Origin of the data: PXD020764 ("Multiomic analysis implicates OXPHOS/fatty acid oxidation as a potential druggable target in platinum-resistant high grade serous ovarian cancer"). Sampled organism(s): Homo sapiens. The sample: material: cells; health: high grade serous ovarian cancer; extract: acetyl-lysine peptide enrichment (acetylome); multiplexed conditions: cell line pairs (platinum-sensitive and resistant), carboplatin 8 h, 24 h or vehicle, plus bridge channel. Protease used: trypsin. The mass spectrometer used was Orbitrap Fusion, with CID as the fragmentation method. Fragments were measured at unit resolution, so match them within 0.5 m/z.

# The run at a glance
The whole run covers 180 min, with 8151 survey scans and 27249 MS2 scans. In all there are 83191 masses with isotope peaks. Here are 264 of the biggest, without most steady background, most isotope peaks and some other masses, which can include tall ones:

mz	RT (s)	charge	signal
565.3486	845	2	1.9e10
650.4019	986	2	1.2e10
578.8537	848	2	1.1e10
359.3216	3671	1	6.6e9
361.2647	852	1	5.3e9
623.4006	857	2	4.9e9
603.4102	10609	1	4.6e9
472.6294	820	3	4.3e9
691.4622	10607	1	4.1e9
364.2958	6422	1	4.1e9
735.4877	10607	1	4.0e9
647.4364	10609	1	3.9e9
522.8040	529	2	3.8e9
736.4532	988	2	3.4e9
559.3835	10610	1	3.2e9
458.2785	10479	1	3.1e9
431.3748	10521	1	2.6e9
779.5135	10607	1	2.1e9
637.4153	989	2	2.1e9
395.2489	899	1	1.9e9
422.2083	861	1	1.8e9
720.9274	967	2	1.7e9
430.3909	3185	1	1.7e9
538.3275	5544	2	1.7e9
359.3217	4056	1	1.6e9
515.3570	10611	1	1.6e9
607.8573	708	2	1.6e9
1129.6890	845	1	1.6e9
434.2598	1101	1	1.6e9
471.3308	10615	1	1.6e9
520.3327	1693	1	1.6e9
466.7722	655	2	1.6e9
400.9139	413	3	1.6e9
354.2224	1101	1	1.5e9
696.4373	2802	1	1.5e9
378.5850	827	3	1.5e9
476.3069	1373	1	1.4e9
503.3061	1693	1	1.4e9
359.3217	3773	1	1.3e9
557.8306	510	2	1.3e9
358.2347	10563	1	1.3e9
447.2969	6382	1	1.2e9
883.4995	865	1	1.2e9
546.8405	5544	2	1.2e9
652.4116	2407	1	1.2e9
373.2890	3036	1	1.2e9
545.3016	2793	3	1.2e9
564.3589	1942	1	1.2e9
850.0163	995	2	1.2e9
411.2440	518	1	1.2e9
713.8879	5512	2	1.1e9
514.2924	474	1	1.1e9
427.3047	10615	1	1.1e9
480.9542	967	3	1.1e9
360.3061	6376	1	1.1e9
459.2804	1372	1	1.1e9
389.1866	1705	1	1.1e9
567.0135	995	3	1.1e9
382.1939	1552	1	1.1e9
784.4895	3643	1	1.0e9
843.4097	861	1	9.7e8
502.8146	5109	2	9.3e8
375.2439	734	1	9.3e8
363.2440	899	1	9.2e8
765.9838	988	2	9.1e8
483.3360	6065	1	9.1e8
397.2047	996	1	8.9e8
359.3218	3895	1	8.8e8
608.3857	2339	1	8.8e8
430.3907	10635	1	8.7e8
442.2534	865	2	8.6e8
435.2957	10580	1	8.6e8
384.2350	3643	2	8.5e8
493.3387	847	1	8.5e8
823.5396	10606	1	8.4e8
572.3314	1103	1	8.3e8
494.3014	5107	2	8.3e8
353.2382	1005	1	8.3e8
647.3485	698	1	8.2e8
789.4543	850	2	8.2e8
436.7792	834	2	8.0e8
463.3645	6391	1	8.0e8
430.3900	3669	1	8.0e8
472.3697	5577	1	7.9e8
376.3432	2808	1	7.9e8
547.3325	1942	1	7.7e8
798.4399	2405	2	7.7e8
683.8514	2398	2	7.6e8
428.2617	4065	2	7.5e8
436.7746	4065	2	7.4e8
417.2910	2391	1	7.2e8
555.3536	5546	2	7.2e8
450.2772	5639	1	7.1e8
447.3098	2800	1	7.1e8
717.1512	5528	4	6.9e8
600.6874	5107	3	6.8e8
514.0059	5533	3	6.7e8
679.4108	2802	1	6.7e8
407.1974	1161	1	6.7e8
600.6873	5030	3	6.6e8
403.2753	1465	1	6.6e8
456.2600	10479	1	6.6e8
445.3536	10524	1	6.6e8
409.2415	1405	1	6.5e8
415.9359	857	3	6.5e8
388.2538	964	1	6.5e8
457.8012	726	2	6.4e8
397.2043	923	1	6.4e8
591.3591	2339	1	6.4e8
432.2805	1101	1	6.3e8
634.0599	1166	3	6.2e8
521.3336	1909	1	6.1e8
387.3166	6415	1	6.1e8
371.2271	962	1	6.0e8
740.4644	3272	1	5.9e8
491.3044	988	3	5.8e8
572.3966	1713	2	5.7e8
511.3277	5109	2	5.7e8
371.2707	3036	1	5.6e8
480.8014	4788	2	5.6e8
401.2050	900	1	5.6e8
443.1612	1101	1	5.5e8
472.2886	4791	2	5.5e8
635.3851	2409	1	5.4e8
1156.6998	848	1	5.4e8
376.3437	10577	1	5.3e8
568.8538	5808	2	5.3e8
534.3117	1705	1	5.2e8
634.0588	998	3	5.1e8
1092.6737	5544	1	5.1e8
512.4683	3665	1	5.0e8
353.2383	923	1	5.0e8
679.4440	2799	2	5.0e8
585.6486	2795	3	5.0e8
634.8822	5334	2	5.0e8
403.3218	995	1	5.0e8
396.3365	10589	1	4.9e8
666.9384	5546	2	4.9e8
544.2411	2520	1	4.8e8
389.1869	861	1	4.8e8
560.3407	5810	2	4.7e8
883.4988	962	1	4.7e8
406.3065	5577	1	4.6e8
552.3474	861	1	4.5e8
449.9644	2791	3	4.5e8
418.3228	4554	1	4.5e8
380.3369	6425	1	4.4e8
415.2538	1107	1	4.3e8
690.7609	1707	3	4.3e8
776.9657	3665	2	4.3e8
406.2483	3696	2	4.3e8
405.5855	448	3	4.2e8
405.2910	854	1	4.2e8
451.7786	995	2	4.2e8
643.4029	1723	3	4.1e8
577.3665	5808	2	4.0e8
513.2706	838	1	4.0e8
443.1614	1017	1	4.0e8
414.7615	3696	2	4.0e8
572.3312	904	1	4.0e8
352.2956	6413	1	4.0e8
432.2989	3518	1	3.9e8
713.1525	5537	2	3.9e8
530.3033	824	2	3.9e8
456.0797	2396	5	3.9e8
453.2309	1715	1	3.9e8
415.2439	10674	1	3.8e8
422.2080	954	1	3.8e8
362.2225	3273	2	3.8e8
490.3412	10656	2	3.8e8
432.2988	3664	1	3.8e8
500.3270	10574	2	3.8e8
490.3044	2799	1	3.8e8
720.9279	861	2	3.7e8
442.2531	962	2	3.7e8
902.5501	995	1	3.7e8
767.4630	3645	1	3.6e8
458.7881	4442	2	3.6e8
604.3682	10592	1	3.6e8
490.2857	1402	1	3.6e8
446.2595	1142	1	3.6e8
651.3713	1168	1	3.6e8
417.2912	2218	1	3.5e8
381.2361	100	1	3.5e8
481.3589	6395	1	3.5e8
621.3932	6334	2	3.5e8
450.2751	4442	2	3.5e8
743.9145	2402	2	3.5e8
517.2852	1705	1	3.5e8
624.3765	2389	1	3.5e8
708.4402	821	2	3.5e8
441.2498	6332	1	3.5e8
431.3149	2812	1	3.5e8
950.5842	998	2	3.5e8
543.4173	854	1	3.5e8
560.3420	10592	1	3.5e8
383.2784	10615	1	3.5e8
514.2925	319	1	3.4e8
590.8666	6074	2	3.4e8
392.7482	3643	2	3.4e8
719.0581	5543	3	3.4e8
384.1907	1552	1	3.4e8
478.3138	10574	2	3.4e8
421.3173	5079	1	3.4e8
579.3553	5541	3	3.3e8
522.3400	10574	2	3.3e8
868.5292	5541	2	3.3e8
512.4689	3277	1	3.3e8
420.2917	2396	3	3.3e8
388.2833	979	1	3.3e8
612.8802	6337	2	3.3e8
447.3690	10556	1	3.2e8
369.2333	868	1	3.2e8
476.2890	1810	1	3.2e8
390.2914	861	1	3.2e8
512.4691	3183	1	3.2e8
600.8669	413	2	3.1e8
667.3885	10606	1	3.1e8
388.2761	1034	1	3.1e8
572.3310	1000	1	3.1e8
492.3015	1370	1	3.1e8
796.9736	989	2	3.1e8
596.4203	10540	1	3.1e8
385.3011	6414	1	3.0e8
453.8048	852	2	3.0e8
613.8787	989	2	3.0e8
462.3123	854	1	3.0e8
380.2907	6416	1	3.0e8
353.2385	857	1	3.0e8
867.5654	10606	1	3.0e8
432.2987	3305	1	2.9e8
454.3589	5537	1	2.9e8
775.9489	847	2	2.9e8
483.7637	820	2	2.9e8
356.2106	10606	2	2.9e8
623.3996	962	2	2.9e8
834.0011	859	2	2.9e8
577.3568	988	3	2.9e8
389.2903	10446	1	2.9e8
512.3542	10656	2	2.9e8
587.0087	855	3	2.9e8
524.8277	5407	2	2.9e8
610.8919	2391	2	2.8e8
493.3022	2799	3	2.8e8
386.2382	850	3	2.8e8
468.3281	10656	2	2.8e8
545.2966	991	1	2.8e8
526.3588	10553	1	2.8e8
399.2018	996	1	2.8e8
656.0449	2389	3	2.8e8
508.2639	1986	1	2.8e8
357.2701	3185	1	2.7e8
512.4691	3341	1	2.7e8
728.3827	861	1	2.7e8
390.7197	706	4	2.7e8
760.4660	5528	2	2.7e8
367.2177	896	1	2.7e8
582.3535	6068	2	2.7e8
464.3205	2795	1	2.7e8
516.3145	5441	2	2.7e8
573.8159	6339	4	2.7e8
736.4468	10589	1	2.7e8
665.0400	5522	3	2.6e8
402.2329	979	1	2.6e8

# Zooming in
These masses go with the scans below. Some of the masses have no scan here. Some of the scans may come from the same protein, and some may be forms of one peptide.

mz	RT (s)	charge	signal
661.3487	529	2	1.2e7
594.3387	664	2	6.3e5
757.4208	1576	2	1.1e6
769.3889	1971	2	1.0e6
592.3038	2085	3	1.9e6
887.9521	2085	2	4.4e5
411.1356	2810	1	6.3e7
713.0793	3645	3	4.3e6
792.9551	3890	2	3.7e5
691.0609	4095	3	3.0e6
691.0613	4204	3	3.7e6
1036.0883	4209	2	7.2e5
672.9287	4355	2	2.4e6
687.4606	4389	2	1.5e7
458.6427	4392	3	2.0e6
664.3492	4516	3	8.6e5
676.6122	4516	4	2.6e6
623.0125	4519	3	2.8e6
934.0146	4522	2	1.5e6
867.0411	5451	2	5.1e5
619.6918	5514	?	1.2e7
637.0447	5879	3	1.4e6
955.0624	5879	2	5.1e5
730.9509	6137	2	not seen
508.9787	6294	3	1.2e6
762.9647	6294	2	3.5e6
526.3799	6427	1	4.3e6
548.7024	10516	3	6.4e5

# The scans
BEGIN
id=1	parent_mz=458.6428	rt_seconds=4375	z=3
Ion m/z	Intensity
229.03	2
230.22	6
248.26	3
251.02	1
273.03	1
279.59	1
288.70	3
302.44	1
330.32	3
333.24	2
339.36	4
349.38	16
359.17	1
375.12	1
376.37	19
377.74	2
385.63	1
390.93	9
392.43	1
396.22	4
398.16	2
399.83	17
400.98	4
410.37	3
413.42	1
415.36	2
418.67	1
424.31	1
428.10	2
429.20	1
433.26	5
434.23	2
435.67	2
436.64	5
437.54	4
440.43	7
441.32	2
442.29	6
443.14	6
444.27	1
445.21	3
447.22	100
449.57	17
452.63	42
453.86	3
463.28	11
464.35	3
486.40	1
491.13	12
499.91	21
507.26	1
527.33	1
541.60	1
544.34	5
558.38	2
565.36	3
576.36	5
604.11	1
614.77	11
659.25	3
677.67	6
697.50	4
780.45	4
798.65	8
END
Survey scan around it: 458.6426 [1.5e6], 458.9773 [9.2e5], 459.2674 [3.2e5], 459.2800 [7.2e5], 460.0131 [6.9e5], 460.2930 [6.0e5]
Ion assignments:
y1 +K(+229.16): 376.37
y2 +S: 463.28
y3 +L: 576.36
y4 +T: 677.67
y4^2+: 339.36
b4: 697.50
b4^2+: 349.38
b5 +T: 798.65
b5^2+: 399.83
b7^2+ +LS: 499.91
b5-18^2+: 390.93
b6-18^2+: 447.22
b7-18^2+: 491.13
prec-18^3+: 452.63
y2 isotope: 464.35
Candidate: (+229.16)-LALK(+42.01)TLSK(+229.16), probability 0.95
From: Proteasome adapter and scaffold protein ECM29 (ECPAS, Q5VYK3) (or a close relative)

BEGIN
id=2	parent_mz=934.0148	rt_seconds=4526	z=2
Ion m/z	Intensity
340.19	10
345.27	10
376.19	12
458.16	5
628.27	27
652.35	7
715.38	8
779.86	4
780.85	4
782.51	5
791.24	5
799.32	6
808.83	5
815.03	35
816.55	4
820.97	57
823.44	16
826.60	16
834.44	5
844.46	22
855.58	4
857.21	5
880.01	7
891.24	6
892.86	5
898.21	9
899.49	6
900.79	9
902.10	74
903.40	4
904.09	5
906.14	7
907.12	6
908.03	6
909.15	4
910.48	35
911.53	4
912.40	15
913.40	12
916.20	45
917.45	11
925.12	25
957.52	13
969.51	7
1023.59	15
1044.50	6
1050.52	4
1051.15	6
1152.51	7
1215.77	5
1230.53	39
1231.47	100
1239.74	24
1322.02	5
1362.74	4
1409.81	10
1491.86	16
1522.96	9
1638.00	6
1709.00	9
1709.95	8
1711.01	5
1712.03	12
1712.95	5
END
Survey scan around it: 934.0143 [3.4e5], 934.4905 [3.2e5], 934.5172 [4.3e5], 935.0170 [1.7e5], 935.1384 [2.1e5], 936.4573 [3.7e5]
Ion assignments:
y1 +K(+229.16): 376.19
y3 +FE: 652.35
y5 +GN: 823.44
y6 +S: 910.48
y7 +L: 1023.59
y8 +E: 1152.51
y9 +S: 1239.74
y10 +K(+42.01): 1409.81
y11 +L: 1522.96
b1 +(+229.16)-D: 345.27
b2 +L: 458.16
b3 +K(+42.01): 628.27
b4 +S: 715.38
b5 +E: 844.46
b6 +L: 957.52
b7 +S: 1044.50
b9 +GN: 1215.77
b10 +F: 1362.74
b11 +E: 1491.86
b5-18: 826.60
a5: 816.55
prec-18^2+: 925.12
y6 isotope: 911.53
Candidate: (+229.16)-DLK(+42.01)SELSGNFEK(+229.16), probability 0.99
From: Annexin A11 (ANXA11, P50995)

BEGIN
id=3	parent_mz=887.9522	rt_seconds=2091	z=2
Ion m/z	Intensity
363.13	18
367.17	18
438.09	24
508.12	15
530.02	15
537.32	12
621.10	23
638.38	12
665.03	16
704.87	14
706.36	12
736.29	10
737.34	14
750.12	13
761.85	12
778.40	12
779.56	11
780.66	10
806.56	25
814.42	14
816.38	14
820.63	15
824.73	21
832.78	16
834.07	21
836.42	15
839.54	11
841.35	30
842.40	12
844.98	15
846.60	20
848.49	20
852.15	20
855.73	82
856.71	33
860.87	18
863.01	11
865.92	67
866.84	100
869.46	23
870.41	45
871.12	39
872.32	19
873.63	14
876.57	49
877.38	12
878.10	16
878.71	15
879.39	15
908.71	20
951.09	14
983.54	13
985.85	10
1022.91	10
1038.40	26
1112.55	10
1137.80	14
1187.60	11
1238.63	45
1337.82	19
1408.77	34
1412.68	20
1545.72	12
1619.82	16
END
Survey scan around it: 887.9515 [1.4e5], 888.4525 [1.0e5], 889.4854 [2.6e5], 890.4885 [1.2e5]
Ion assignments:
y3 +STR: 363.13
y8: 1038.40
y10 +TV: 1238.63
y11 +V: 1337.82
y12 +A: 1408.77
y12^2+: 704.87
b1 +(+229.16)-H: 367.17
b2 +A: 438.09
b3 +V: 537.32
b4 +T: 638.38
b5 +V: 737.34
b10: 1412.68
b6-18: 806.56
Candidate: (+229.16)-HAVTVSYFYDSTR, probability 0.99
From: Homer protein homolog 1 (HOMER1, Q86YM7)

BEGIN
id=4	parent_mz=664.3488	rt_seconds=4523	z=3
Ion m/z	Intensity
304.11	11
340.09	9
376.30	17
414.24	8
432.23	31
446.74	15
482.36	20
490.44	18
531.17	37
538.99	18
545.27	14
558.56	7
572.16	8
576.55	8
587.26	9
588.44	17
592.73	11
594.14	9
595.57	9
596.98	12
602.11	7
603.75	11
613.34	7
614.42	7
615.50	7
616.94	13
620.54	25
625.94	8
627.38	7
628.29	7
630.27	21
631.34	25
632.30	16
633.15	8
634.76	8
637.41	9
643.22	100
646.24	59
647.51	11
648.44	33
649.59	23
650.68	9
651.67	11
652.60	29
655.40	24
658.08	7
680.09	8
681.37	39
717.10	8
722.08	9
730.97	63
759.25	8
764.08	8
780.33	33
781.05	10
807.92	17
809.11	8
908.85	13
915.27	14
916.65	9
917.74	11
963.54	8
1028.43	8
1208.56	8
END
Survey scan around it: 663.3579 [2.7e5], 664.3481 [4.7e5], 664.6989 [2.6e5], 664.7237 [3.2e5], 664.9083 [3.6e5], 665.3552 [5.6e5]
Ion assignments:
y2 +ER: 304.11
y3 +Q: 432.23
y4 +V: 531.17
y7 +DK(+42.01)V: 915.27
y8 +L: 1028.43
b7: 963.54
b7^2+: 482.36
b8^2+ +L: 538.99
b11^2+ +DK(+42.01)V: 730.97
b12^2+ +V: 780.33
b14^2+ +QE: 908.85
b5-18: 759.25
b9-18^2+: 587.26
y5 or b4: 630.27
y11^2+ or b10^2+: 681.37
Candidate: (+229.16)-VVDSM(+15.99)DALDK(+42.01)VVQER, probability 0.99
From: Large ribosomal subunit protein uL29m (MRPL47, Q9HD33)

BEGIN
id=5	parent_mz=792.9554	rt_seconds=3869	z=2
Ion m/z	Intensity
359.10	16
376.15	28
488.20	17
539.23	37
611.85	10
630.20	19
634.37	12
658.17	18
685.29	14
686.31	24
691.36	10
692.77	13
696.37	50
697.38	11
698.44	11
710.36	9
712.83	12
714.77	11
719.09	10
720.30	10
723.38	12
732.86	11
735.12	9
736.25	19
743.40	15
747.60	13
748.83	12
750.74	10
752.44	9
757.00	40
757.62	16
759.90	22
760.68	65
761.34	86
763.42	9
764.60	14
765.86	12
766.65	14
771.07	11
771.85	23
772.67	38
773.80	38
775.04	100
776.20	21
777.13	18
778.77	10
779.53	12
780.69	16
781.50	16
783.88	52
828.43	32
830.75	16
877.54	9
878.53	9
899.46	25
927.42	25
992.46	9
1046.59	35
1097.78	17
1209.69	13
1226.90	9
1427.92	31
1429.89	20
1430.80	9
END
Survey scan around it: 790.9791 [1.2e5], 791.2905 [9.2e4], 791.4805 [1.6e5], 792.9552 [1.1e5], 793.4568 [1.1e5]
Ion assignments:
y1 +K(+229.16): 376.15
y2 +Y: 539.23
y3 +F: 686.31
y5 +K(+42.01)A: 927.42
b1 +(+229.16)-E: 359.10
b2 +E: 488.20
b4 +GL: 658.17
b5 +K(+42.01): 828.43
b6 +A: 899.46
b7 +F: 1046.59
prec-18^2+: 783.88
Candidate: (+229.16)-EEGLK(+42.01)AFYK(+229.16), probability 0.99
From: Solute carrier family 25 member 3 (SLC25A3, Q00325)

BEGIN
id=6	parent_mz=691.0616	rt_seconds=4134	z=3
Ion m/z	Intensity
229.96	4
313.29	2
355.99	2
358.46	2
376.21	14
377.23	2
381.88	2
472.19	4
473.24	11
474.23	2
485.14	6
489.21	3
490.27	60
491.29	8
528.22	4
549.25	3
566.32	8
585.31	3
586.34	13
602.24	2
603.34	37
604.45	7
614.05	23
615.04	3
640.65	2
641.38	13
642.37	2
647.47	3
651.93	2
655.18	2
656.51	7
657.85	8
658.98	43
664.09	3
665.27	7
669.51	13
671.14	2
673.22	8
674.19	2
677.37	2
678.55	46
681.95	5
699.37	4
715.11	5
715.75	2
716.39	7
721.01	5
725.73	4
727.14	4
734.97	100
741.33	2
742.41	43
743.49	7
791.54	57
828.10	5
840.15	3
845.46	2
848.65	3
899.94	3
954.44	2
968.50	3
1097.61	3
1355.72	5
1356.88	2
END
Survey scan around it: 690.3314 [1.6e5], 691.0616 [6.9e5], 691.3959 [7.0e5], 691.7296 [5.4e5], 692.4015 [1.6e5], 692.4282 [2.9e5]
Ion assignments:
y1 +K(+229.16): 376.21
y2 +N: 490.27
y3 +L: 603.34
y4 +I: 716.39
y5 +E: 845.46
y9^2+: 665.27
y10^2+ +T: 715.75
b3 +(+229.16)-GAK(+42.01): 528.22
b4 +L: 641.38
b5 +T: 742.41
b7 +PE: 968.50
b8 +E: 1097.61
b8^2+: 549.25
b9^2+ +E: 614.05
b10 +E: 1355.72
b10^2+: 678.55
b11^2+ +I: 734.97
b12^2+ +L: 791.54
y2-17: 473.24
y3-18: 585.31
y3-17: 586.34
y4-17: 699.37
b10-18^2+: 669.51
y12-18^3+ or y12-17^3+: 566.32
y1 isotope: 377.23
y2-17 isotope: 474.23
y2 isotope: 491.29
y3 isotope: 604.45
b4 isotope: 642.37
b5 isotope: 743.49
b10 isotope: 1356.88
Candidate: (+229.16)-GAK(+42.01)LTPEEEEILNK(+229.16), probability 0.99
From: Small ribosomal subunit protein eS8 (RPS8, P62241)

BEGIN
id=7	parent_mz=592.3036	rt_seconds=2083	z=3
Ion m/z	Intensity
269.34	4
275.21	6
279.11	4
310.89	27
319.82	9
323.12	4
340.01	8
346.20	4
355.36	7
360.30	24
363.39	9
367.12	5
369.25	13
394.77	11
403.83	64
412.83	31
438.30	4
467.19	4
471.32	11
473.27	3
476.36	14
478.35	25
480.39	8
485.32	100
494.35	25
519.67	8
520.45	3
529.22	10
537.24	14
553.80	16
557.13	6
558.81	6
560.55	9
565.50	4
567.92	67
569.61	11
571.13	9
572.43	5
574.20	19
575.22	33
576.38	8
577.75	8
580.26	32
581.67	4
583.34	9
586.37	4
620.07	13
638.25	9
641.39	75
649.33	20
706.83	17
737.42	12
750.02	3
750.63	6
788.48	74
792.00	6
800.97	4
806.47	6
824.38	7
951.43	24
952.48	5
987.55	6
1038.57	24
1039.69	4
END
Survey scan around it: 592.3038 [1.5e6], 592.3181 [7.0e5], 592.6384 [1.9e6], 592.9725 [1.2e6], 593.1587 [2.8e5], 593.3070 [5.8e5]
The same neutral mass as scan 3, at another charge and at about the same time. The peaks in common include scan 3's b2, b5, y3 and y8.
Ion assignments:
y3 +STR: 363.39
y4 +D: 478.35
y5 +Y: 641.39
y6 +F: 788.48
y6^2+: 394.77
y7 +Y: 951.43
y7^2+: 476.36
y8 +S: 1038.57
y8^2+: 519.67
y9^2+ +V: 569.61
y10^2+ +T: 620.07
b2 +(+229.16)-HA: 438.30
b3^2+ +V: 269.34
b4^2+ +T: 319.82
b5 +V: 737.42
b5^2+: 369.25
b6^2+ +S: 412.83
b7 +Y: 987.55
b7^2+: 494.35
b8^2+ +F: 567.92
b9^2+ +Y: 649.33
b10^2+ +D: 706.83
b11^2+ +S: 750.63
b12^2+ +T: 800.97
y9-18^2+: 560.55
b6-18^2+: 403.83
b7-18^2+: 485.32
b12-18^2+: 792.00
y7 isotope: 952.48
y8 isotope: 1039.69
Candidate: (+229.16)-HAVTVSYFYDSTR, probability 0.99
From: Homer protein homolog 1 (HOMER1, Q86YM7)

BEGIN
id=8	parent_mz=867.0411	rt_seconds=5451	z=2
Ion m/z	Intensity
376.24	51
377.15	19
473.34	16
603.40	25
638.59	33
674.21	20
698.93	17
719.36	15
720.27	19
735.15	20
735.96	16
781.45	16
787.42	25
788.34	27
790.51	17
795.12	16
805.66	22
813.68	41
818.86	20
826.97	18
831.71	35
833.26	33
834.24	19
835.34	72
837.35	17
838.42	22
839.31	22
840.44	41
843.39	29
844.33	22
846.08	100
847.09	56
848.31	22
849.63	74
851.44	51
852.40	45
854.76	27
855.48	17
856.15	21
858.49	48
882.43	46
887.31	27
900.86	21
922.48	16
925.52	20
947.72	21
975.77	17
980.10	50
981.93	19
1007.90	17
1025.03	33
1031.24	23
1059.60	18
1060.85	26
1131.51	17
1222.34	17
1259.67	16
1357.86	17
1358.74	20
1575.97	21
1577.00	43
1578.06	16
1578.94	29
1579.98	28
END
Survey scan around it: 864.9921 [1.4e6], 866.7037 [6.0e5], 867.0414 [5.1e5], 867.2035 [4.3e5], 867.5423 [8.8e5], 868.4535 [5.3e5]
Ion assignments:
y1 +K(+229.16): 376.24
y4 +GAV: 603.40
y5 +A: 674.21
y6 +L: 787.42
b5: 833.26
b7 +LL: 1059.60
b11: 1357.86
prec-18^2+: 858.49
b5 isotope: 834.24
Candidate: (+229.16)-FSQAK(+42.01)LLAGAVK(+229.16), probability 0.90
From: PSME3-interacting protein (PSME3IP1, Q9GZU8)

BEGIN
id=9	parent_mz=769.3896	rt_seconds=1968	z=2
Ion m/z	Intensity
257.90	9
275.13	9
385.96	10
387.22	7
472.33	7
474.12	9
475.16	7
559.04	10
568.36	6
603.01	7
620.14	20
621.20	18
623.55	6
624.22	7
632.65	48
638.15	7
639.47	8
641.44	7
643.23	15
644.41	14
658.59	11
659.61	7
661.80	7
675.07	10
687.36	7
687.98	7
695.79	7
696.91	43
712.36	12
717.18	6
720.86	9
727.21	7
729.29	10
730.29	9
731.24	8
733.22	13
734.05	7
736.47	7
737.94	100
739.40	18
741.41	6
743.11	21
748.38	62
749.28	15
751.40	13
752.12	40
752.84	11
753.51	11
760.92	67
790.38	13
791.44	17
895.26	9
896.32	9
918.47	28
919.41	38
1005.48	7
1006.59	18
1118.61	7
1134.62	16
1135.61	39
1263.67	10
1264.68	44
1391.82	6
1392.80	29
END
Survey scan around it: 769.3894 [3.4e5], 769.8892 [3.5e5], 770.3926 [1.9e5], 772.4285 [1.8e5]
Ion assignments:
y6: 474.12
y12: 1005.48
b8: 919.41
b9 +S: 1006.59
b11 +GA: 1134.62
Candidate: (+229.16)-ASSGRSSGSGAGGGGR picked at isotope +1, probability 0.70
From: Putative RNA-binding protein 15B (RBM15B, Q8NDT2), if the peptide is right

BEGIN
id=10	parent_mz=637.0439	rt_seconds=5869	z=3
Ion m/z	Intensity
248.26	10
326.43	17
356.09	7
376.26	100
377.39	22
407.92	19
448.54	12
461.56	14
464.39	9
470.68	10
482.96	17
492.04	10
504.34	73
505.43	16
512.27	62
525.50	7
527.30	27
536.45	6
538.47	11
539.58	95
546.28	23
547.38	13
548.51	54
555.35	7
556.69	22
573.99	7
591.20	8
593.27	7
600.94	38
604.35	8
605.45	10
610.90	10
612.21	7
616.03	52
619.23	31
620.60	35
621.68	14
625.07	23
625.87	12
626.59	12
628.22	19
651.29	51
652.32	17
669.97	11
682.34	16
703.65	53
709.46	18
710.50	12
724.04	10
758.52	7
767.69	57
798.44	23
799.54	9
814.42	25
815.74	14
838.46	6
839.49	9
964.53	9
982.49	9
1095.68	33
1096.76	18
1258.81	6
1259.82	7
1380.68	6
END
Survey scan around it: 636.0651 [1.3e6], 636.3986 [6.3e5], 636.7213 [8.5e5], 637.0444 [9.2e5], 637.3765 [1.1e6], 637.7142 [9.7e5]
Ion assignments:
y1 +K(+229.16): 376.26
y2 +Q: 504.34
y3 +F: 651.29
y3^2+: 326.43
y4 +Y: 814.42
y4^2+: 407.92
y5^2+ +L: 464.39
y7^2+ +PS: 556.69
b5: 798.44
b6^2+ +P: 448.54
b7 +S: 982.49
b7^2+: 492.04
b8 +L: 1095.68
b8^2+: 548.51
b9 +Y: 1258.81
b10^2+ +F: 703.65
b11^2+ +Q: 767.69
b7-18: 964.53
b7-18^2+: 482.96
b8-18^2+: 539.58
b11-18^2+: 758.52
y1 isotope: 377.39
y2 isotope: 505.43
y3 isotope: 652.32
b5 isotope: 799.54
b8 isotope: 1096.76
Candidate: (+229.16)-LK(+42.01)IGDPSLYFQK(+229.16), probability 0.99
From: 2-5A-dependent ribonuclease (RNASEL, Q05823)

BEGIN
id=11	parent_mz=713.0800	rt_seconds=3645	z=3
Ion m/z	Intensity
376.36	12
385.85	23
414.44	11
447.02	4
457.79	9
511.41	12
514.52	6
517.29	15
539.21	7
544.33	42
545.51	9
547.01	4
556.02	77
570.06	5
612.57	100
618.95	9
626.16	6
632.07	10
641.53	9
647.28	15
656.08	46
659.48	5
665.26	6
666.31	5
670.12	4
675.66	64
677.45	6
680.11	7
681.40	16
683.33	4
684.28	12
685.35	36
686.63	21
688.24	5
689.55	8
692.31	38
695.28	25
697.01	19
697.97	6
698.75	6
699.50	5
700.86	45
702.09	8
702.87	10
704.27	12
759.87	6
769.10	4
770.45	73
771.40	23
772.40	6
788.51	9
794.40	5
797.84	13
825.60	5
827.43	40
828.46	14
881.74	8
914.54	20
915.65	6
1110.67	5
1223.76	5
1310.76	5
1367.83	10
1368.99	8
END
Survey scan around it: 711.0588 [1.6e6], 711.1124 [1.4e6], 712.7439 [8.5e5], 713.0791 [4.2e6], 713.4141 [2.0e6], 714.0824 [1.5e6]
Ion assignments:
y3 +PAK(+229.16): 544.33
y5 +PE: 770.45
y5^2+: 385.85
y6 +G: 827.43
y6^2+: 414.44
y7 +S: 914.54
y7^2+: 457.79
y8^2+ +L: 514.52
b3 +(+229.16)-SSL: 517.29
b5 +PA: 685.35
b9: 1110.67
b9^2+: 556.02
b10 +L: 1223.76
b10^2+: 612.57
b11 +S: 1310.76
b11^2+: 656.08
b12 +G: 1367.83
b12^2+: 684.28
b14^2+ +PE: 797.84
b16^2+ +PA: 881.74
b8-18^2+: 511.41
b14-18^2+: 788.51
y1 or a2: 376.36
y3 isotope: 545.51
y5 isotope: 771.40
y6 isotope: 828.46
y7 isotope: 915.65
b12 isotope: 1368.99
Candidate: (+229.16)-SSLPAPSK(+42.01)ALSGPEPAK(+229.16), probability 0.99
From: AF4/FMR2 family member 1 (AFF1, P51825)

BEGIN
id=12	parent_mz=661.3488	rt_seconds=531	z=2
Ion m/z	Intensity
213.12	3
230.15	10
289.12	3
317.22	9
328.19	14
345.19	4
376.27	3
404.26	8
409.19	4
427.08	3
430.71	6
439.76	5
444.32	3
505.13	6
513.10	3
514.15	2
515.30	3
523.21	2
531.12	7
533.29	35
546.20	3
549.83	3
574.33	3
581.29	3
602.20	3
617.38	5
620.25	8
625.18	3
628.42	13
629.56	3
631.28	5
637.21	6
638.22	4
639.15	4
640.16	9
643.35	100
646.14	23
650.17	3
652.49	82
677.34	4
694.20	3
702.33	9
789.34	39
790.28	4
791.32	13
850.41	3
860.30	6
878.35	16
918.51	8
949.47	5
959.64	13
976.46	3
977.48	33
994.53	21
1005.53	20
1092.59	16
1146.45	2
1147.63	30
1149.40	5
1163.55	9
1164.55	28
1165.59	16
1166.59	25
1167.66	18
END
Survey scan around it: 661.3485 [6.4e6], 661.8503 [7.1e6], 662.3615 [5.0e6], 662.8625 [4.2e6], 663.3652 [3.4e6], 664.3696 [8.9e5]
Ion assignments:
y2 +K(+42.01)R: 345.19
y3 +V: 444.32
y6 +GNS: 702.33
y7 +S: 789.34
y8 +E: 918.51
y9 +S: 1005.53
b1 +(+229.16)-S: 317.22
b2 +S: 404.26
b3 +E: 533.29
b4 +S: 620.25
b5 +G: 677.34
b6 +N: 791.32
b7 +S: 878.35
b8 +V: 977.48
b9 +K(+42.01): 1147.63
y2-17: 328.19
b3-18: 515.30
b4-18: 602.20
b7-18: 860.30
a1: 289.12
a2: 376.27
a7: 850.41
a8: 949.47
prec-18^2+: 652.49
y7 isotope: 790.28
Candidate: (+229.16)-SSESGNSVK(+42.01)R, probability 0.99
From: PSME3-interacting protein (PSME3IP1, Q9GZU8)

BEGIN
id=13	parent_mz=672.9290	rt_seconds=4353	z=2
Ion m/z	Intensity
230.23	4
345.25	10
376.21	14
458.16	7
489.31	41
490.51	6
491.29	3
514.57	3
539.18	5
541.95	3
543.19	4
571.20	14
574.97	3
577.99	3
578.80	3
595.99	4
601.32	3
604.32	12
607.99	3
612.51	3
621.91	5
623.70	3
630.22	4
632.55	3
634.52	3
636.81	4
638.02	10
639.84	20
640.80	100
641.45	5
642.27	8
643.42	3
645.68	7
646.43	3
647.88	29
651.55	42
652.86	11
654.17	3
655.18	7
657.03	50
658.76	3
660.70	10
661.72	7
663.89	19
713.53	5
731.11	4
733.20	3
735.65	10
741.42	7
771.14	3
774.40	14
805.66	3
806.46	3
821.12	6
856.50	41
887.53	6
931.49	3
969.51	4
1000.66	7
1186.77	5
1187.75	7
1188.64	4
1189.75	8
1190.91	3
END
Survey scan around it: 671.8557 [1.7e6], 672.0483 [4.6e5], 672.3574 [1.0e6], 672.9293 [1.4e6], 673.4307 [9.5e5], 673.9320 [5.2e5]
Ion assignments:
y1 +K(+229.16): 376.21
y2 +L: 489.31
y3 +D: 604.32
y4 +K(+42.01): 774.40
y5 +I: 887.53
y6 +L: 1000.66
b1 +(+229.16)-D: 345.25
b2 +L: 458.16
b3 +I: 571.20
b4 +K(+42.01): 741.42
b5 +D: 856.50
b6 +L: 969.51
prec-18^2+: 663.89
y2 isotope: 490.51
Candidate: (+229.16)-DLIK(+42.01)DLK(+229.16), probability 0.90
From: Annexin A11 (ANXA11, P50995) (or a close relative)

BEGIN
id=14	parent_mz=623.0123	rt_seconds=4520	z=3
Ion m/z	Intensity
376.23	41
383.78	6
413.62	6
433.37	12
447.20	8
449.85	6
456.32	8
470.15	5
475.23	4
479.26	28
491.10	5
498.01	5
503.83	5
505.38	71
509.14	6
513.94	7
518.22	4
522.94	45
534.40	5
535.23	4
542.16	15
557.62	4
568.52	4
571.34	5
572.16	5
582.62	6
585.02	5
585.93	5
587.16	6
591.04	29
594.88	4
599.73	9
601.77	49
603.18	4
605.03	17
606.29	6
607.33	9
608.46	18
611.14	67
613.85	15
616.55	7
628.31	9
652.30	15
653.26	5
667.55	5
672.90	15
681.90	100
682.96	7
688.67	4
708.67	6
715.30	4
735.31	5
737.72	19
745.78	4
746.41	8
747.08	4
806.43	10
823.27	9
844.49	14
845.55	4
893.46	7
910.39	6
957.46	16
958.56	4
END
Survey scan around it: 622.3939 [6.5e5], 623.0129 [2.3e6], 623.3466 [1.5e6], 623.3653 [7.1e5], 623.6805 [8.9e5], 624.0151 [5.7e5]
Same neutral mass as scan 2, at another charge and at about the same time. Shared peaks include scan 2's b3, b4, b5, b6, y1, y3, y5 and y6.
Ion assignments:
y1 +K(+229.16): 376.23
y2 +E: 505.38
y3 +F: 652.30
y5 +GN: 823.27
y6 +S: 910.39
b3 +(+229.16)-DLK(+42.01): 628.31
b4 +S: 715.30
b5 +E: 844.49
b6 +L: 957.46
b6^2+: 479.26
b7^2+ +S: 522.94
b9^2+ +GN: 608.46
b10^2+ +F: 681.90
b11^2+ +E: 746.41
y5-17: 806.43
b8-18^2+: 542.16
b10-18^2+: 672.90
b9-17^2+ or b9-18^2+: 599.73
y3 isotope: 653.26
b5 isotope: 845.55
b6 isotope: 958.56
Candidate: (+229.16)-DLK(+42.01)SELSGNFEK(+229.16), probability 0.99
From: Annexin A11 (ANXA11, P50995)

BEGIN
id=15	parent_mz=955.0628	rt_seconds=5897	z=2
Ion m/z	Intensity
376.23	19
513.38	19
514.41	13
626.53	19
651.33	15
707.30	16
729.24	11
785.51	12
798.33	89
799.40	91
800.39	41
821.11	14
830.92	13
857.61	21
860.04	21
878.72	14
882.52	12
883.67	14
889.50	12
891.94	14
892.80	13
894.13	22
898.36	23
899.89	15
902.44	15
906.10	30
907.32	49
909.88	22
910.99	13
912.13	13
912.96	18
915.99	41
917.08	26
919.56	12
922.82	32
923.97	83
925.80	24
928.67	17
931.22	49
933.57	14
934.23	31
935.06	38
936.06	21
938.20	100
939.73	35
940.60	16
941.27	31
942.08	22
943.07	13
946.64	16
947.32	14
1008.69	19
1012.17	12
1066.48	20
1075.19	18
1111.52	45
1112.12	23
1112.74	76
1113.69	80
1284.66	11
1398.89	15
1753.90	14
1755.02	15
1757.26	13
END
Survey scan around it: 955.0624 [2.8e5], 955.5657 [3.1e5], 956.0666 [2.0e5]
The same neutral mass as scan 10, in a different charge state and at about the same time. Shared peaks include that scan's b5, y1 and y3.
Ion assignments:
y1 +K(+229.16): 376.23
y3 +FQ: 651.33
y7: 1111.52
b2 +(+229.16)-LK(+42.01): 513.38
b3 +I: 626.53
b5 +GD: 798.33
Candidate: (+229.16)-LK(+42.01)IGDPSLYFQK(+229.16), probability 0.90
From: 2-5A-dependent ribonuclease (RNASEL, Q05823)

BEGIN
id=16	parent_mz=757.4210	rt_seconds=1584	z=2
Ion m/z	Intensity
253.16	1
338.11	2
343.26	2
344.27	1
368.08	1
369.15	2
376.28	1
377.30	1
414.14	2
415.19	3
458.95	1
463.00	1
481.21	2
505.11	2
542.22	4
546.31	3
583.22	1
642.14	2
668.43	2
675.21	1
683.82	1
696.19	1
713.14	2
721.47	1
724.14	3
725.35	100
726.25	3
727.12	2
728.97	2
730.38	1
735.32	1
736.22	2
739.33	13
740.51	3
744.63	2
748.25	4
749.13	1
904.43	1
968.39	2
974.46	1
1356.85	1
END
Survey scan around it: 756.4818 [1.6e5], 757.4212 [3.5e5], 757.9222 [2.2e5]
Ion assignments:
y3 +GLK(+229.16): 546.31
prec-18^2+: 748.25
Candidate: (+229.16)-M(+15.99)YK(+42.01)EEGLK(+229.16), probability 0.90
From: Solute carrier family 25 member 3 (SLC25A3, Q00325)

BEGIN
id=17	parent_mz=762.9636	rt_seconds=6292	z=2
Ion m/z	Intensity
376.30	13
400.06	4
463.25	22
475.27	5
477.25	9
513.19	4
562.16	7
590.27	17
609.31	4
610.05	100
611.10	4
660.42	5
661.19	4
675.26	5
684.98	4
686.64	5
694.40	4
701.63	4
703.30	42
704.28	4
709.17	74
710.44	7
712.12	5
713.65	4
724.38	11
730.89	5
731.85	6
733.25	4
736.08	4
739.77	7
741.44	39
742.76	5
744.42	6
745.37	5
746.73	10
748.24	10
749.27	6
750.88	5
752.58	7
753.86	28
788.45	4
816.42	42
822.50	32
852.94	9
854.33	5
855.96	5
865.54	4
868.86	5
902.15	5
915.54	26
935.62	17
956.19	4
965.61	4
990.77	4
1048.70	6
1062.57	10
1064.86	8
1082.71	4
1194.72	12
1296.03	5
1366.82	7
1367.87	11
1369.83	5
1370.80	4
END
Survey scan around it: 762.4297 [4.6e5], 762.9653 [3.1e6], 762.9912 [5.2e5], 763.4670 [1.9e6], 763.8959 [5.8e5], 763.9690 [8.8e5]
Ion assignments:
y1 +K(+229.16): 376.30
y2 +S: 463.25
y5 +LVF: 822.50
b4: 703.30
b5 +L: 816.42
b6 +V: 915.54
b7 +F: 1062.57
a5: 788.45
prec-18^2+: 753.86
b4 isotope: 704.28
Candidate: (+229.16)-MAK(+42.01)TLVFSK(+229.16), probability 0.90
From: Long-chain-fatty-acid--CoA ligase ACSBG2 (ACSBG2, Q5FVE4)

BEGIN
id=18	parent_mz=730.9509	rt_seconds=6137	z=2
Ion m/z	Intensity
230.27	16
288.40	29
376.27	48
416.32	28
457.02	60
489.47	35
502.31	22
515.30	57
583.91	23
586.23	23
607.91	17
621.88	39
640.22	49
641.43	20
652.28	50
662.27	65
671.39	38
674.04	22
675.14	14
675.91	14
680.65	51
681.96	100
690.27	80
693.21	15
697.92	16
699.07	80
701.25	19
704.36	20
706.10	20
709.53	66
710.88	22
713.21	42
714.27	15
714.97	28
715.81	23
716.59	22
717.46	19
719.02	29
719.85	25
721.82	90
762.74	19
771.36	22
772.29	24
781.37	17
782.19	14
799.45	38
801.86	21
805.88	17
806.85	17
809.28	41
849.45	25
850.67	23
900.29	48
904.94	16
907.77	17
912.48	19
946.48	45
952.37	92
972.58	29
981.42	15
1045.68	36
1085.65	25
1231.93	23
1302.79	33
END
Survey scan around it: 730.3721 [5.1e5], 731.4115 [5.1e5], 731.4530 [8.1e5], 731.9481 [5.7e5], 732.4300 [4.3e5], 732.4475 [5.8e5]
Ion assignments:
y1 +K(+229.16): 376.27
y2 +I: 489.47
y3 +Y: 652.28
y4 +F: 799.45
y5 +F: 946.48
y6 +V: 1045.68
b2 +(+229.16)-SV: 416.32
b3 +V: 515.30
b4 +F: 662.27
b5 +F: 809.28
b6 +Y: 972.58
b7 +I: 1085.65
prec-18^2+: 721.82
Candidate: (+229.16)-SVVFFYIK(+229.16), probability 0.99
From: E3 ubiquitin-protein ligase RNF123 (RNF123, Q5XPI4)

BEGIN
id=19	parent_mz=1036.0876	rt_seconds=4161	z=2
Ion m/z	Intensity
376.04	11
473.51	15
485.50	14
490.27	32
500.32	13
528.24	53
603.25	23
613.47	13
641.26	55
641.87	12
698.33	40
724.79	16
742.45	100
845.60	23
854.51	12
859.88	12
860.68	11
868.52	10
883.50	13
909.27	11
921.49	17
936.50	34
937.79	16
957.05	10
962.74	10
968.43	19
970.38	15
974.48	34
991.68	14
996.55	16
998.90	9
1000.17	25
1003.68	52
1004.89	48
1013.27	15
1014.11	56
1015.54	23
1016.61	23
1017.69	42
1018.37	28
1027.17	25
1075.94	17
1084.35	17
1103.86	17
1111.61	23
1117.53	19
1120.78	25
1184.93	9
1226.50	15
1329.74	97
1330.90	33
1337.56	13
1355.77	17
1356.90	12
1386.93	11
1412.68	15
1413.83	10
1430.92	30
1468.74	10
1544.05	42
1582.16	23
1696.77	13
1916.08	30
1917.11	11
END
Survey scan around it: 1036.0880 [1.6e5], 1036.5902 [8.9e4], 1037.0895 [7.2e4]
The same neutral mass as scan 6, at another charge and at about the same time. Recurring here: that scan's b4, b5, b7, b10, y1, y2, y3 and y5.
Ion assignments:
y1 +K(+229.16): 376.04
y2 +N: 490.27
y3 +L: 603.25
y5 +EI: 845.60
y6 +E: 974.48
y9 +PEE: 1329.74
y10 +T: 1430.92
y11 +L: 1544.05
b3 +(+229.16)-GAK(+42.01): 528.24
b4 +L: 641.26
b5 +T: 742.45
b7 +PE: 968.43
b9 +EE: 1226.50
b10 +E: 1355.77
b11 +I: 1468.74
y4-18: 698.33
y10-18: 1412.68
b10-18: 1337.56
a3: 500.32
a4: 613.47
prec-18^2+: 1027.17
y9 isotope: 1330.90
b10 isotope: 1356.90
y10-18 isotope: 1413.83
Candidate: (+229.16)-GAK(+42.01)LTPEEEEILNK(+229.16), probability 0.99
From: Small ribosomal subunit protein eS8 (RPS8, P62241)

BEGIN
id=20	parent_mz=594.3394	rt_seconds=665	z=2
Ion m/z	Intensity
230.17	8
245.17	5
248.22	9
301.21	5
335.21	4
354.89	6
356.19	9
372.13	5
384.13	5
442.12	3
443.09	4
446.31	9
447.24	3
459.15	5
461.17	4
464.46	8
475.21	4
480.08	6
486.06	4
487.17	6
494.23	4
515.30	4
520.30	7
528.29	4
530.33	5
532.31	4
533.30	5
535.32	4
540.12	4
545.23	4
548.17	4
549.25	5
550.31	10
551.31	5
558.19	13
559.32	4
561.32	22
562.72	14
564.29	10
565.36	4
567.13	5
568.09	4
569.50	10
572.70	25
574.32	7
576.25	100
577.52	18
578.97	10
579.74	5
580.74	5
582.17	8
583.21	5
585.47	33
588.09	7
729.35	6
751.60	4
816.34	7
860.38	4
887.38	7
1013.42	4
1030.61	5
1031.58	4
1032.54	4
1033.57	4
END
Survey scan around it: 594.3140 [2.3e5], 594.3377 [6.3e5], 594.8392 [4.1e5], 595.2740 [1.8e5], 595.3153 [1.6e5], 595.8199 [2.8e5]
Ion assignments:
y4: 459.15
y5 +V: 558.19
y9: 816.34
y10 +A: 887.38
b1 +(+229.16)-A: 301.21
b2 +A: 372.13
b7: 729.35
b10 +GGK(+42.01): 1013.42
y3-18: 384.13
y4-17: 442.12
prec-18^2+: 585.47
y5 isotope: 559.32
Candidate: (+229.16)-AAGGSGVGGK(+42.01)R, probability 0.90
From: Ribosome biogenesis protein NOP53 (NOP53, Q9NZM5)

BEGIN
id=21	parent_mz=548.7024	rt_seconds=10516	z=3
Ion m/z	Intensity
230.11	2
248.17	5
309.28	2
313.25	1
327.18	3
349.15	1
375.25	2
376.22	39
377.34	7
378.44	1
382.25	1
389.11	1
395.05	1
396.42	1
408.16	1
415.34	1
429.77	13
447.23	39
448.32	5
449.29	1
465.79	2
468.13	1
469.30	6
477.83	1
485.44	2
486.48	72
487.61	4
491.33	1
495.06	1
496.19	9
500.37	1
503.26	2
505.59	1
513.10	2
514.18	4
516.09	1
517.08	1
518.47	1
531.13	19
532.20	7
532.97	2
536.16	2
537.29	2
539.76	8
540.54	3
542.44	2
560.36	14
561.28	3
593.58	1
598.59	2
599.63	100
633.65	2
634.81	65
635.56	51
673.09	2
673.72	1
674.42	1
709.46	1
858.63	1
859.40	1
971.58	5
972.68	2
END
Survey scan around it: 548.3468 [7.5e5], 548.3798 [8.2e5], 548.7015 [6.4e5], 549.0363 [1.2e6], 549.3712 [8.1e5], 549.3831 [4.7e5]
Ion assignments:
y1 +K(+229.16): 376.22
y2 +A: 447.23
y3 +L: 560.36
b7: 971.58
b7^2+: 486.48
b9^2+ +LL: 599.63
b10^2+ +A: 634.81
y3-18: 542.44
b6^2+ or y6^2+: 429.77
y1 isotope: 377.34
y2 isotope: 448.32
y3 isotope: 561.28
b7 isotope: 972.68
Candidate: (+229.16)-TMLVLALLLAK(+229.16), probability 0.90
From: Isoform 2 of BH3-interacting domain death agonist (BID, P55957-2) (or a close relative)

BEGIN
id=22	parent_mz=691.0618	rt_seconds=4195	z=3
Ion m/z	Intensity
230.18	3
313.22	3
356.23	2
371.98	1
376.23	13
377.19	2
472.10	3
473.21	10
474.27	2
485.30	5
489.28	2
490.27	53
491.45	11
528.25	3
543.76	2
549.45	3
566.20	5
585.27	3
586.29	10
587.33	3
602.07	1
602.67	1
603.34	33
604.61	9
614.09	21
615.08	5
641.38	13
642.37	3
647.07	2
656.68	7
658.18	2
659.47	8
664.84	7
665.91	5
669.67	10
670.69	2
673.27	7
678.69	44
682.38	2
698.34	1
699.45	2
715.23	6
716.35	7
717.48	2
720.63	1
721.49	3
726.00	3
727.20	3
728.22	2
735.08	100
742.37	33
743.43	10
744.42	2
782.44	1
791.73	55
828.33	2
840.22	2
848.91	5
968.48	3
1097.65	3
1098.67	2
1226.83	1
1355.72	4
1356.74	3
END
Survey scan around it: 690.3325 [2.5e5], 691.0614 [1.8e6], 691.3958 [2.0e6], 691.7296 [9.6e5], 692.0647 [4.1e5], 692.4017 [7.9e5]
Same precursor as scan 6. The peaks in common include scan 6's b9^2+, b10, b10^2+, b11^2+, b12^2+, y1, y2 and y3.
Ion assignments:
y1 +K(+229.16): 376.23
y2 +N: 490.27
y3 +L: 603.34
b3 +(+229.16)-GAK(+42.01): 528.25
b4 +L: 641.38
b5 +T: 742.37
b7 +PE: 968.48
b8 +E: 1097.65
b8^2+: 549.45
b9^2+ +E: 614.09
b10 +E: 1355.72
b10^2+: 678.69
b11^2+ +I: 735.08
b12^2+ +L: 791.73
y2-17: 473.21
y3-18: 585.27
y3-17: 586.29
b9-18^2+: 604.61
b11-18^2+: 726.00
b10-18^2+ or b10-17^2+: 669.67
y1 isotope: 377.19
y2-17 isotope: 474.27
y2 isotope: 491.45
y3-17 isotope: 587.33
b4 isotope: 642.37
b5 isotope: 743.43
b8 isotope: 1098.67
b10 isotope: 1356.74
Candidate: (+229.16)-GAK(+42.01)LTPEEEEILNK(+229.16), probability 0.99
From: Small ribosomal subunit protein eS8 (RPS8, P62241)

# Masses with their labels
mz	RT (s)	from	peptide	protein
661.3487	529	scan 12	(+229.16)-SSESGNSVK(+42.01)R	PSME3IP1
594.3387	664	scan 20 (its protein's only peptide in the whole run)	(+229.16)-AAGGSGVGGK(+42.01)R	NOP53 (rests on one peptide)
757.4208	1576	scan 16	(+229.16)-M(+15.99)YK(+42.01)EEGLK(+229.16)	SLC25A3
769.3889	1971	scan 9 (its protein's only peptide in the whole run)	(+229.16)-ASSGRSSGSGAGGGGR picked at isotope +1 (uncertain)	RBM15B, if the peptide is right (rests on one peptide)
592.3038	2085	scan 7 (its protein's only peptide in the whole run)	(+229.16)-HAVTVSYFYDSTR	HOMER1 (rests on one peptide)
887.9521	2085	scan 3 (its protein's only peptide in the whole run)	(+229.16)-HAVTVSYFYDSTR	HOMER1 (rests on one peptide)
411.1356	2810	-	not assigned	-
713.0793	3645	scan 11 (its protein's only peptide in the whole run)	(+229.16)-SSLPAPSK(+42.01)ALSGPEPAK(+229.16)	AFF1 (rests on one peptide)
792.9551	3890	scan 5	(+229.16)-EEGLK(+42.01)AFYK(+229.16)	SLC25A3
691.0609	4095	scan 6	(+229.16)-GAK(+42.01)LTPEEEEILNK(+229.16)	RPS8
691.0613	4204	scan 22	(+229.16)-GAK(+42.01)LTPEEEEILNK(+229.16)	RPS8
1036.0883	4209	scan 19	(+229.16)-GAK(+42.01)LTPEEEEILNK(+229.16)	RPS8
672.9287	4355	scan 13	(+229.16)-DLIK(+42.01)DLK(+229.16)	ANXA11 (or a close relative)
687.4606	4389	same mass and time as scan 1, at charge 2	(+229.16)-LALK(+42.01)TLSK(+229.16)	ECPAS (or a close relative)
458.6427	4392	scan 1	(+229.16)-LALK(+42.01)TLSK(+229.16)	ECPAS (or a close relative)
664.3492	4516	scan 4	(+229.16)-VVDSM(+15.99)DALDK(+42.01)VVQER	MRPL47
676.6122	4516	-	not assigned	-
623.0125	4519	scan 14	(+229.16)-DLK(+42.01)SELSGNFEK(+229.16)	ANXA11
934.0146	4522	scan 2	(+229.16)-DLK(+42.01)SELSGNFEK(+229.16)	ANXA11
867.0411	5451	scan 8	(+229.16)-FSQAK(+42.01)LLAGAVK(+229.16)	PSME3IP1
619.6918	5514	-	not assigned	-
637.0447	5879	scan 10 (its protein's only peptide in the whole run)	(+229.16)-LK(+42.01)IGDPSLYFQK(+229.16)	RNASEL (rests on one peptide)
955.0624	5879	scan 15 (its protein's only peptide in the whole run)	(+229.16)-LK(+42.01)IGDPSLYFQK(+229.16)	RNASEL (rests on one peptide)
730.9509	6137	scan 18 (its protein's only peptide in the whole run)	(+229.16)-SVVFFYIK(+229.16)	RNF123 (rests on one peptide)
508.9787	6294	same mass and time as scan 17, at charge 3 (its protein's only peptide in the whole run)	(+229.16)-MAK(+42.01)TLVFSK(+229.16)	ACSBG2 (rests on one peptide)
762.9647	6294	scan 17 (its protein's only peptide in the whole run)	(+229.16)-MAK(+42.01)TLVFSK(+229.16)	ACSBG2 (rests on one peptide)
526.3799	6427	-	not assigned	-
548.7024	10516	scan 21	(+229.16)-TMLVLALLLAK(+229.16)	BID (or a close relative)

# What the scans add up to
- Scans 2, 13 and 14: 2 peptides of Annexin A11 (ANXA11, P50995). These scans cover residues 249-264 of its 505 residues. 1 of the peptides could also come from a close relative.
- Scans 5 and 16: 2 peptides of Solute carrier family 25 member 3 (SLC25A3, Q00325). These scans cover residues 207-218 of its 362 residues.
- Scans 8 and 12: 2 peptides of PSME3-interacting protein (PSME3IP1, Q9GZU8). These scans cover residues 147-158 and 161-170 of its 254 residues.